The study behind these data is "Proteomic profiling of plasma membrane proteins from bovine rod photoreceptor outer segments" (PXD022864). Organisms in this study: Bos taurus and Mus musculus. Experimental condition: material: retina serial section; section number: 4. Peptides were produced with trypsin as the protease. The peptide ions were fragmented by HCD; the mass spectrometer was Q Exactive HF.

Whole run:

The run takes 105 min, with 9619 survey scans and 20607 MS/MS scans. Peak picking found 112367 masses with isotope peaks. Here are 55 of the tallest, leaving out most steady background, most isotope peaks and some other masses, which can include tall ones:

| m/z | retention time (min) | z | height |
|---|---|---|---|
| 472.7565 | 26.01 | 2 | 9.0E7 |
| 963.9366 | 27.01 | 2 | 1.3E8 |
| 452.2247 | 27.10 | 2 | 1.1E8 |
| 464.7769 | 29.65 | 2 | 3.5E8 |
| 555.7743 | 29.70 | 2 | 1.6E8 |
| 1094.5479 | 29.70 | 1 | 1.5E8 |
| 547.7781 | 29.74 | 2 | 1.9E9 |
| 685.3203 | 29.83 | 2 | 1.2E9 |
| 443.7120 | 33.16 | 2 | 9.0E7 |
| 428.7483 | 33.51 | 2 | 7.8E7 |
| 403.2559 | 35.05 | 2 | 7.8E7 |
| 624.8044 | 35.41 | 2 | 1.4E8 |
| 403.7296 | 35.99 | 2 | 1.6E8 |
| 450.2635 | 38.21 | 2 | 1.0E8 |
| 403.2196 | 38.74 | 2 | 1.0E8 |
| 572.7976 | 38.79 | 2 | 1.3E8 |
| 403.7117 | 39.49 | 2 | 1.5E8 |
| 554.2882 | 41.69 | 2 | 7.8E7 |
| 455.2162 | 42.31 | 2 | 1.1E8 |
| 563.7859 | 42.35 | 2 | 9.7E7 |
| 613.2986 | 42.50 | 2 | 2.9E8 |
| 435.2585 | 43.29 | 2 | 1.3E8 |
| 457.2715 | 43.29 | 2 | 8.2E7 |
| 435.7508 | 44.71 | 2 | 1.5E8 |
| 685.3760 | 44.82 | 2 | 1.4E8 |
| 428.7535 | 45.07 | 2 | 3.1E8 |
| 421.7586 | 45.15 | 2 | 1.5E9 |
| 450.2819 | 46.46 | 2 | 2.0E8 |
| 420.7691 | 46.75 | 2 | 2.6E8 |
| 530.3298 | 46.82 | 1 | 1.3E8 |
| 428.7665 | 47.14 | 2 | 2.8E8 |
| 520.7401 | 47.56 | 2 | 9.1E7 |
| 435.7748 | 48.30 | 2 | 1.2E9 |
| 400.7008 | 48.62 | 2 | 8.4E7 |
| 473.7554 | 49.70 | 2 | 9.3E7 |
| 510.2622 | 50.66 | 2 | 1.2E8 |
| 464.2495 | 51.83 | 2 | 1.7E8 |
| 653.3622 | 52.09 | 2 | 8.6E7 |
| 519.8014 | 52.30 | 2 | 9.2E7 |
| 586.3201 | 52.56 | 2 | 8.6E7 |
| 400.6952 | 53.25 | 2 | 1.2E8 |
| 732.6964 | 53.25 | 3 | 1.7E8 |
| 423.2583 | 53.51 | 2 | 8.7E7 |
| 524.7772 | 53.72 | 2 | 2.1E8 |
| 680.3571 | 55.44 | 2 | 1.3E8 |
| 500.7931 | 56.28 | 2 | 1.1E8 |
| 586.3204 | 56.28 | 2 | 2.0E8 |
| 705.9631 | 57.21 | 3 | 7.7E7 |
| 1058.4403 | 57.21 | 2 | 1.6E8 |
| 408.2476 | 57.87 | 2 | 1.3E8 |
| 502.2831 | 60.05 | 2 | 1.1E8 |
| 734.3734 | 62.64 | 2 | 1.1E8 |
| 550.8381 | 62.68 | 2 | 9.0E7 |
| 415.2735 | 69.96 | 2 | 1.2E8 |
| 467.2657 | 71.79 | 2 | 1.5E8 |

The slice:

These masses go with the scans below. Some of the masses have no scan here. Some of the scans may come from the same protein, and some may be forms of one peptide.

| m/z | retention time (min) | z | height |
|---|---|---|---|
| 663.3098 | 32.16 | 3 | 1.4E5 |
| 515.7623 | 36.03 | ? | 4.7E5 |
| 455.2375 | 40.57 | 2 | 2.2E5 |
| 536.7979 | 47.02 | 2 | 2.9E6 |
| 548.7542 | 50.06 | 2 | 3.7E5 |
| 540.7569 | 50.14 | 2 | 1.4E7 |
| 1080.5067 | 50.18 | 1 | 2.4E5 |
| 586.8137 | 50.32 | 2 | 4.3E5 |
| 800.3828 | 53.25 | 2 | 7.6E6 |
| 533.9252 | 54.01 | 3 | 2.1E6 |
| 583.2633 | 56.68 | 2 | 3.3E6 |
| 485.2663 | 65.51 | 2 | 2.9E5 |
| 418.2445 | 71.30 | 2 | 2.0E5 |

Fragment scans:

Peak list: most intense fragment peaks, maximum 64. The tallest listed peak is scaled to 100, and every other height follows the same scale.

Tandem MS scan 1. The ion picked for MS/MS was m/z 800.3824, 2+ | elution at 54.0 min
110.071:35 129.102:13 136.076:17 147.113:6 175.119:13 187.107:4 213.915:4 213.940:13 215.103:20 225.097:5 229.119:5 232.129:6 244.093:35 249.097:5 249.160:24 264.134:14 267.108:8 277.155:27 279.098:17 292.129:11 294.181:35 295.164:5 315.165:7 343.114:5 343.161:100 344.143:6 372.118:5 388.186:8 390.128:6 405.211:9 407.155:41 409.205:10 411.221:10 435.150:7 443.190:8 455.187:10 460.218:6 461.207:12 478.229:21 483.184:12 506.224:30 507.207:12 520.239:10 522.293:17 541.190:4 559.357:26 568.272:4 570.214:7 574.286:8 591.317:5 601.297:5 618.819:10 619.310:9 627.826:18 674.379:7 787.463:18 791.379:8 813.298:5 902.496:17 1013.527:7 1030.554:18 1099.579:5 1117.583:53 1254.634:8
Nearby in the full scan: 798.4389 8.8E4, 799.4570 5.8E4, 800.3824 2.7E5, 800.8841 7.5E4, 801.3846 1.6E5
Interpretation: DTEHSQDLDSALLR
Conf.: almost certain, 99%
Alternatives: nothing close
Fragment ions: [(1117.583, "y10"), (407.155, "b7^2"), (110.071, "Imm-H"), (559.357, "y5"), (627.826, "y11^2"), (787.463, "y7"), (1030.554, "y9"), (902.496, "y8"), (175.119, "y1"), (483.184, "b4"), (455.187, "b8-NH3^2"), (618.819, "y11-H2O^2"), (619.310, "y11-NH3^2"), (791.379, "precursor-H2O^2"), (1254.634, "y11"), (674.379, "y6"), (570.214, "b5"), (1013.527, "y9-NH3"), (344.143, "internal DLD"), (1099.579, "y10-H2O"), (813.298, "b7")]

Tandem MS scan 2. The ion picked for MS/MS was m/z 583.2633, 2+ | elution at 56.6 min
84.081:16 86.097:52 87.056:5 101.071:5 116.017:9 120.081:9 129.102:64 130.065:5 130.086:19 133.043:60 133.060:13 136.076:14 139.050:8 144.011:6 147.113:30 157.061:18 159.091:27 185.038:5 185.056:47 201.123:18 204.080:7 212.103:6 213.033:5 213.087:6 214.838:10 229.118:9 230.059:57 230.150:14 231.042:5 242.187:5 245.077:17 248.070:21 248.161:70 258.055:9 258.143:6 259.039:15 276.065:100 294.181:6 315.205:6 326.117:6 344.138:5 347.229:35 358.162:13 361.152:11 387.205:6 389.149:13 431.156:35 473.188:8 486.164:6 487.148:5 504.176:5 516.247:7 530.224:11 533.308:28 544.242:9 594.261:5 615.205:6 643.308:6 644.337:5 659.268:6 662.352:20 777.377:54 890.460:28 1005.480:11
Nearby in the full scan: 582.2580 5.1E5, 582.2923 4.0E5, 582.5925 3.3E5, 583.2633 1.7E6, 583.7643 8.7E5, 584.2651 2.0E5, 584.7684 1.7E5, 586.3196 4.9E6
Interpretation: C(cam)DIDEWVTK
Conf.: almost certain, 99%
Alternatives: nothing close
Fragment ions: [(276.065, "b2"), (248.161, "y2"), (129.102, "y1-H2O"), (133.043, "a1"), (777.377, "y6"), (86.097, "Imm-L/I"), (431.156, "internal DEW"), (347.229, "y3"), (147.113, "y1"), (533.308, "y4"), (890.460, "y7"), (159.091, "Imm-W"), (248.070, "a2"), (662.352, "y5"), (130.086, "y1-NH3"), (201.123, "internal VT"), (245.077, "internal DE"), (84.081, "Imm-K-NH3"), (230.150, "y2-H2O"), (389.149, "b3"), (358.162, "internal IDE"), (361.152, "a3"), (1005.480, "y8"), (530.224, "internal DEWV"), (544.242, "internal IDEW"), (229.118, "internal DI"), (258.055, "b2-H2O"), (473.188, "internal DIDE"), (516.247, "internal EWVT"), (615.205, "b5-H2O"), (387.205, "internal WVT"), (486.164, "b4-H2O"), (504.176, "b4"), (644.337, "y5-H2O")]

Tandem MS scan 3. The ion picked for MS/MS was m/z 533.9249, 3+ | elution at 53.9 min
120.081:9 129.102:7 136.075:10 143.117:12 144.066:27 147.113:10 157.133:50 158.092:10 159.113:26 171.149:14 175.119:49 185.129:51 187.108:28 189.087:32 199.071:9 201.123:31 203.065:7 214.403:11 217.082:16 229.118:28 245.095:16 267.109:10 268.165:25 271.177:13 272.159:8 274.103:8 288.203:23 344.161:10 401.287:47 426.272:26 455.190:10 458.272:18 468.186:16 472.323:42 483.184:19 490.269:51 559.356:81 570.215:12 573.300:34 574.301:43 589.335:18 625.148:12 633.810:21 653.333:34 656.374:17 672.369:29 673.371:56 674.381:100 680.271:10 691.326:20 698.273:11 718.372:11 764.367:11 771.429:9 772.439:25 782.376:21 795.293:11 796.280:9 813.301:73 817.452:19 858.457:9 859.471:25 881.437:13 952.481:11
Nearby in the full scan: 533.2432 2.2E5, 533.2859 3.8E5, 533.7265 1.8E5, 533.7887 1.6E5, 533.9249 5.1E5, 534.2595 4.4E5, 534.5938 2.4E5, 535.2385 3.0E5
The same neutral mass as scan 1, at another charge and at about the same time. Shared peaks include scan 1's b4, b5, b7, y1, y5 and y6.
Interpretation: DTEHSQDLDSALLR
Conf.: almost certain, 99%
Alternatives: nothing close
Fragment ions: [(674.381, "y6"), (559.356, "y5"), (813.301, "b7"), (175.119, "y1"), (401.287, "y3"), (472.323, "y4"), (189.087, "a2"), (288.203, "y2"), (483.184, "b4"), (656.374, "y6-H2O"), (468.186, "internal HSQD"), (217.082, "b2"), (271.177, "y2-NH3"), (570.215, "b5"), (698.273, "b6"), (795.293, "b7-H2O"), (455.190, "a4"), (158.092, "y1-NH3"), (199.071, "b2-H2O"), (796.280, "b7-NH3"), (274.103, "internal DSA"), (272.159, "internal SAL")]

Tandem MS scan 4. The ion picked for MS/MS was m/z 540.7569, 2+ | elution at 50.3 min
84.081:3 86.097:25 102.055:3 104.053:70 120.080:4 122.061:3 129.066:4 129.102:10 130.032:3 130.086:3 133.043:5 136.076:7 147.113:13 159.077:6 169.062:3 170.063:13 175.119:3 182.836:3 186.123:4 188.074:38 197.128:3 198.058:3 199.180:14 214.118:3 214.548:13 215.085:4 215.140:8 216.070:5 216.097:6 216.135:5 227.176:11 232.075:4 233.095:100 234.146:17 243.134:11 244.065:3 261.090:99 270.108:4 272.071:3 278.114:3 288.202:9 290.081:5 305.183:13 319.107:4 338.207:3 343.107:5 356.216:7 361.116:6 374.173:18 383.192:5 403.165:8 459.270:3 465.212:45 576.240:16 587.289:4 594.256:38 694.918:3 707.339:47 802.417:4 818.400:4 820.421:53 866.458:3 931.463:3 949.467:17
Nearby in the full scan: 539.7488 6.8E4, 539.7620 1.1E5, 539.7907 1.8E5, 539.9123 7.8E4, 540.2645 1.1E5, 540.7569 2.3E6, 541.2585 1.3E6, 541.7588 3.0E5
Interpretation: MELLEC(cam)ASK
Conf.: almost certain, 99%
Alternatives: nothing close
Fragment ions: [(233.095, "a2"), (261.090, "b2"), (104.053, "Imm-M"), (820.421, "y7"), (707.339, "y6"), (465.212, "y4"), (594.256, "y5"), (86.097, "Imm-L/I"), (374.173, "b3"), (949.467, "y8"), (234.146, "y2"), (576.240, "y5-H2O"), (199.180, "internal LL-CO"), (305.183, "y3"), (147.113, "y1"), (243.134, "internal EL"), (227.176, "internal LL"), (129.102, "y1-H2O"), (215.140, "internal EL-CO"), (403.165, "internal LEC(cam)"), (356.216, "internal ELL"), (361.116, "internal EC(cam)A"), (159.077, "internal AS"), (133.043, "Imm-C(cam)"), (343.107, "internal EC(cam)A-H2O"), (290.081, "internal EC(cam)"), (216.135, "y2-H2O"), (232.075, "internal C(cam)A"), (802.417, "y7-H2O"), (319.107, "internal C(cam)AS"), (338.207, "internal ELL-H2O"), (272.071, "internal EC(cam)-H2O"), (102.055, "Imm-E"), (130.086, "y1-NH3"), (931.463, "y8-H2O"), (84.081, "Imm-K-NH3")]

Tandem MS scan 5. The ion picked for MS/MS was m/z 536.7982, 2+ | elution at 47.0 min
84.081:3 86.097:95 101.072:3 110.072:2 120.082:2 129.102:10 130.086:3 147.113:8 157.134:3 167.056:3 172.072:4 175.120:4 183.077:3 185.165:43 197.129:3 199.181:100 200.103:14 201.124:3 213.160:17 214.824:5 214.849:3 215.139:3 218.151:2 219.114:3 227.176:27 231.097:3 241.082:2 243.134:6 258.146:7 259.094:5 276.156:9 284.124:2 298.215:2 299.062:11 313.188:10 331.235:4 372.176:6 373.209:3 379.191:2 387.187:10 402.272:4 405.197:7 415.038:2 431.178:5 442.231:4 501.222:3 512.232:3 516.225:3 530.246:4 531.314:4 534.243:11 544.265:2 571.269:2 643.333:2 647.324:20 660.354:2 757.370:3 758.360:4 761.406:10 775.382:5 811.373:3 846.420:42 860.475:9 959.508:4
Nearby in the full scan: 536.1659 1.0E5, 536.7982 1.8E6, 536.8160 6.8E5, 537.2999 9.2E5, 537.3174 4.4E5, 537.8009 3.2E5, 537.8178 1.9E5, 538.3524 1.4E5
Interpretation: LIAQLEEEK
Conf.: almost certain, 99%
Alternatives: nothing close
Fragment ions: [(199.181, "a2"), (86.097, "Imm-L/I"), (846.420, "y7"), (227.176, "b2"), (647.324, "y5"), (200.103, "internal AQ"), (534.243, "y4"), (387.187, "y3-H2O"), (129.102, "y1-H2O"), (313.188, "internal IAQ"), (276.156, "y2"), (147.113, "y1"), (405.197, "y3"), (258.146, "y2-H2O"), (372.176, "internal LEE"), (243.134, "internal LE"), (775.382, "y6"), (259.094, "internal EE"), (758.360, "y6-NH3"), (442.231, "internal AQLE"), (959.508, "y8"), (101.072, "Imm-Q"), (516.225, "y4-H2O"), (130.086, "y1-NH3"), (231.097, "internal EE-CO"), (215.139, "internal LE-CO"), (757.370, "y6-H2O"), (501.222, "internal LEEE"), (84.081, "Imm-K-NH3"), (241.082, "internal EE-H2O"), (298.215, "b3"), (379.191, "y6-H2O^2")]

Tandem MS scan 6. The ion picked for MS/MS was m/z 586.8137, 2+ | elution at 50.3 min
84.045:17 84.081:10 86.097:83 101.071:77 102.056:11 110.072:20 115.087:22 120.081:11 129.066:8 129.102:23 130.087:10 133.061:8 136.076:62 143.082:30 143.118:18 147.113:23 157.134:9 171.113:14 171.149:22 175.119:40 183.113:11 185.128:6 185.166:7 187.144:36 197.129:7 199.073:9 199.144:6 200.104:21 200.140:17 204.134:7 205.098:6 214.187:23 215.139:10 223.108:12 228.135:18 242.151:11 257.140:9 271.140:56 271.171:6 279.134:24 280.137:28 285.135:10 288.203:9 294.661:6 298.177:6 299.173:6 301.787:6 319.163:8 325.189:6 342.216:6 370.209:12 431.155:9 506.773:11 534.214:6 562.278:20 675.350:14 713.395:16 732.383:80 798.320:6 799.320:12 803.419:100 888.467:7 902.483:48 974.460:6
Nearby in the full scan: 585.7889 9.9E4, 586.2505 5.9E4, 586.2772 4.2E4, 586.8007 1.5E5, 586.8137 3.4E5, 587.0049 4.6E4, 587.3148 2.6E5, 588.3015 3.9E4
Interpretation: AAQVAGLNC(cam)LR
Conf.: almost certain, 99%
Alternatives: nothing close
Fragment ions: [(803.419, "y7"), (86.097, "Imm-L/I"), (732.383, "y6"), (101.071, "Imm-Q"), (271.140, "b3"), (902.483, "y8"), (175.119, "y1"), (143.082, "b2"), (115.087, "a2"), (200.104, "internal AQ"), (562.278, "y4"), (143.118, "internal VA-CO"), (228.135, "internal QV"), (84.045, "Imm-Q-NH3"), (200.140, "internal QV-CO"), (171.113, "internal VA"), (370.209, "b4"), (242.151, "internal AGL"), (288.203, "y2"), (129.066, "internal AG"), (342.216, "a4"), (299.173, "internal AQV")]

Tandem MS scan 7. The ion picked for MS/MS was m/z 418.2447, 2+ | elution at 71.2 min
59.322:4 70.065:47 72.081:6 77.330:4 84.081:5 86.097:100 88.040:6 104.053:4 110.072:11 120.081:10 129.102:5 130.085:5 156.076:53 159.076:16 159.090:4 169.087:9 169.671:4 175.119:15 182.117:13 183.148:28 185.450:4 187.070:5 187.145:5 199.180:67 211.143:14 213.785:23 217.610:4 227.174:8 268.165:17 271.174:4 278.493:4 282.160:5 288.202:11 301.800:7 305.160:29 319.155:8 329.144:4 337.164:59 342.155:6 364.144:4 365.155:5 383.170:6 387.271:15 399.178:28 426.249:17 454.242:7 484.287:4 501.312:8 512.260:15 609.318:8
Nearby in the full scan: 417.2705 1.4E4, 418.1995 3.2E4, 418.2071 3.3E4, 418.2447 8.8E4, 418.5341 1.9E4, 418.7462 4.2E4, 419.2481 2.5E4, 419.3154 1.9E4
Interpretation: LIPLGWH
Conf.: highly likely, 95%
Alternatives: nothing close
Fragment ions: [(86.097, "Imm-L/I"), (199.180, "a2"), (156.076, "y1"), (70.065, "Imm-P"), (305.160, "y5^2"), (183.148, "internal IP-CO"), (399.178, "y3"), (268.165, "internal PLG"), (512.260, "y4"), (211.143, "internal IP"), (110.072, "Imm-H"), (609.318, "y5"), (227.174, "b2"), (454.242, "internal PLGW"), (342.155, "y2"), (159.090, "Imm-W")]

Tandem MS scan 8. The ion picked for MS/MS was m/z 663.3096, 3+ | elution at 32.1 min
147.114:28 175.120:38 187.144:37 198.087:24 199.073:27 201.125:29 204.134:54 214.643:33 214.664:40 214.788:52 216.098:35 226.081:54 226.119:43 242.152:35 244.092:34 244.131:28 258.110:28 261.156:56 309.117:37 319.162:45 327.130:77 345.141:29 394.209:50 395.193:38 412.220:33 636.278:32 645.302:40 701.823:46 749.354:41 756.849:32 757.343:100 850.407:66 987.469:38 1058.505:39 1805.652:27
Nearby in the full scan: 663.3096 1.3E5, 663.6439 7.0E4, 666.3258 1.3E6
Interpretation: ENTIQSEQAHTLC(cam)SQNK
Conf.: almost certain, 99%
Alternatives: nothing close
Fragment ions: [(757.343, "y13-NH3^2"), (327.130, "b3-H2O"), (850.407, "y7"), (261.156, "y2"), (226.081, "b2-H2O"), (701.823, "y12^2"), (749.354, "y6"), (1058.505, "y9"), (987.469, "y8"), (216.098, "a2"), (242.152, "internal IQ"), (244.092, "b2"), (756.849, "b13^2"), (636.278, "y5"), (345.141, "b3"), (147.114, "y1"), (244.131, "y2-NH3"), (258.110, "internal EQ")]

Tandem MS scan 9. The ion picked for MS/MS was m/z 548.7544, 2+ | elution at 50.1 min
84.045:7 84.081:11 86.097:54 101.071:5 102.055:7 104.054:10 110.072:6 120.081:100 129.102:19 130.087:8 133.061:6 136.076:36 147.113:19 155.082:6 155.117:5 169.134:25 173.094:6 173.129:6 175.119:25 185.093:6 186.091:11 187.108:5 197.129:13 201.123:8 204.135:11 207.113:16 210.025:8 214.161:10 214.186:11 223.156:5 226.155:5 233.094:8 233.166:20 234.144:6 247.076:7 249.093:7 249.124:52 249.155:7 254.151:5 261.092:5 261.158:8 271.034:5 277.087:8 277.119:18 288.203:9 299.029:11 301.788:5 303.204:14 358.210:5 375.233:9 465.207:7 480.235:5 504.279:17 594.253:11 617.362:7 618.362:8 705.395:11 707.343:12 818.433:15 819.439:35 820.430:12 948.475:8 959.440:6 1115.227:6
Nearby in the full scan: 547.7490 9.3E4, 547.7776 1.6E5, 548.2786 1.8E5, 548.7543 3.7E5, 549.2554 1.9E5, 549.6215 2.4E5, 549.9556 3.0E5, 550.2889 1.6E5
Compared with scan 4, the neutral mass is about 16.00 Da heavier. Shared peaks include that scan's y1, y2, y4, y5, y6 and y7. Shifted by that mass: that scan's b2 to 277.087.
Interpretation: M(ox)ELLEC(cam)ASK
Conf.: almost certain, 99%
Alternatives: nothing close
Fragment ions: [(86.097, "Imm-L/I"), (147.113, "y1"), (129.102, "y1-H2O"), (820.430, "y7"), (707.343, "y6"), (84.081, "Imm-K-NH3"), (594.253, "y5"), (104.054, "Imm-M"), (130.087, "y1-NH3"), (277.087, "b2"), (249.093, "a2"), (465.207, "y4"), (102.055, "Imm-E"), (84.045, "Imm-E-H2O"), (234.144, "y2")]

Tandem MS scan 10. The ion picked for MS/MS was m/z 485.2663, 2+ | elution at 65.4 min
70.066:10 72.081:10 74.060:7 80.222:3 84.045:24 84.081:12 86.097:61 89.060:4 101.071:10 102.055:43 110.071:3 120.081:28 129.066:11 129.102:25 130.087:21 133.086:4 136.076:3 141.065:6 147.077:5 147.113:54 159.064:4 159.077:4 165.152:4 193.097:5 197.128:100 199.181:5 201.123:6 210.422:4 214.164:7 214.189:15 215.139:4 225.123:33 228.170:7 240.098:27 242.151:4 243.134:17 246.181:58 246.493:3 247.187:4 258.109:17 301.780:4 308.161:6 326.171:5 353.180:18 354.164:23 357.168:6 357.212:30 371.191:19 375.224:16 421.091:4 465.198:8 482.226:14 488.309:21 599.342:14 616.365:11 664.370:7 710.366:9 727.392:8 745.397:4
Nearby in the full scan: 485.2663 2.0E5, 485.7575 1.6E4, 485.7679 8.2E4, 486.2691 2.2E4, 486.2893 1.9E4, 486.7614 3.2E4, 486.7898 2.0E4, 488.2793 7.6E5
Interpretation: (pyro)-QLEQLEVK
Conf.: almost certain, 99%
Alternatives: nothing close
Fragment ions: [(197.128, "a2"), (86.097, "Imm-L/I"), (246.181, "y2"), (147.113, "y1"), (102.055, "Imm-E"), (225.123, "b2"), (357.212, "y3-H2O"), (240.098, "internal EQ-H2O"), (129.102, "y1-H2O"), (84.045, "a1"), (354.164, "b3"), (130.087, "y1-NH3"), (488.309, "y4"), (371.191, "internal LEQ"), (353.180, "internal LEQ-H2O"), (258.109, "internal EQ"), (243.134, "internal LE"), (375.224, "y3"), (599.342, "y5-NH3"), (482.226, "b4"), (84.081, "Imm-K-NH3"), (616.365, "y5"), (101.071, "Imm-Q"), (72.081, "Imm-V"), (465.198, "b4-NH3"), (727.392, "y6-H2O"), (228.170, "y2-H2O"), (326.171, "a3"), (215.139, "internal LE-CO"), (242.151, "internal QL")]

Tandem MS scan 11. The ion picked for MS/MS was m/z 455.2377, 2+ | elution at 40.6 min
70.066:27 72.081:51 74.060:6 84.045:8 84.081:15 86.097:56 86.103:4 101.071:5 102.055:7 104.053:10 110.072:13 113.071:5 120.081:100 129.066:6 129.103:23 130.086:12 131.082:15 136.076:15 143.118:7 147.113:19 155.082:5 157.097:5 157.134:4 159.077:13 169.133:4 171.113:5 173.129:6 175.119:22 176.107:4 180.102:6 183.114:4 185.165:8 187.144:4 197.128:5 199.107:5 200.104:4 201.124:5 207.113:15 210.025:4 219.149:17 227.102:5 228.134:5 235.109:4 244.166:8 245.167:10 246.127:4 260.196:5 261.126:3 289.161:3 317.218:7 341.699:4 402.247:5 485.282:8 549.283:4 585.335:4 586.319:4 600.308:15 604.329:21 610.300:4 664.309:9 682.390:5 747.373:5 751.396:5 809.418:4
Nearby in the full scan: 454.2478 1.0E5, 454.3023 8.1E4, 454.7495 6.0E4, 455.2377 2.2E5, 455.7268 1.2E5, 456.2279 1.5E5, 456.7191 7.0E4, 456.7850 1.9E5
Interpretation: ASFGTEGLK
Conf.: almost certain, 98%
Alternatives: nothing close
Fragment ions: [(120.081, "Imm-F"), (86.097, "Imm-L/I"), (129.103, "y1-H2O"), (604.329, "y6"), (147.113, "y1"), (84.081, "Imm-K-NH3"), (131.082, "a2"), (159.077, "b2"), (130.086, "y1-NH3"), (84.045, "Imm-E-H2O"), (317.218, "y3"), (102.055, "Imm-E"), (74.060, "Imm-T"), (751.396, "y7"), (260.196, "y2"), (586.319, "y6-H2O")]

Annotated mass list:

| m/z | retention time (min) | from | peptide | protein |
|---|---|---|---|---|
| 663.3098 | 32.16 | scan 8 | ENTIQSEQAHTLC(cam)SQNK | Akap9 |
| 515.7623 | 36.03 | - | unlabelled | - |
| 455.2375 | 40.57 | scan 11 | ASFGTEGLK | Akap9 |
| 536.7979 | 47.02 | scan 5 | LIAQLEEEK | Crocc |
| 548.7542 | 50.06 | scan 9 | M(ox)ELLEC(cam)ASK | Rs1 |
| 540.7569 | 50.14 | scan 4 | MELLEC(cam)ASK | Rs1 |
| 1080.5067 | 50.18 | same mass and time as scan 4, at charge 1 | MELLEC(cam)ASK | Rs1 |
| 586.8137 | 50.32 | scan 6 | AAQVAGLNC(cam)LR | Hspa4l |
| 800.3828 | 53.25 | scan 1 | DTEHSQDLDSALLR | Crocc |
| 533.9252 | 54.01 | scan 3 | DTEHSQDLDSALLR | Crocc |
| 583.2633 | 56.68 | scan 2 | C(cam)DIDEWVTK | Rs1 |
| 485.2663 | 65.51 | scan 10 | (pyro)-QLEQLEVK | Crocc |
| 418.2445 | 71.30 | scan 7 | LIPLGWH | Rs1 |

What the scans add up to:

- Scans 1, 3, 5 and 10: 3 peptides of Rootletin (Crocc, Q8CJ40). These scans cover residues 210-223, 668-675 and 759-767 of its 2009 residues.
- Scans 2, 4, 7 and 9: 3 peptides of Retinoschisin (Rs1, Q9Z1L4). These scans cover residues 142-150, 201-207 and 214-222 of its 224 residues.
- Scans 8 and 11: 2 peptides of A-kinase anchor protein 9 (Akap9, Q70FJ1). These scans cover residues 169-177 and 1431-1447 of its 3797 residues.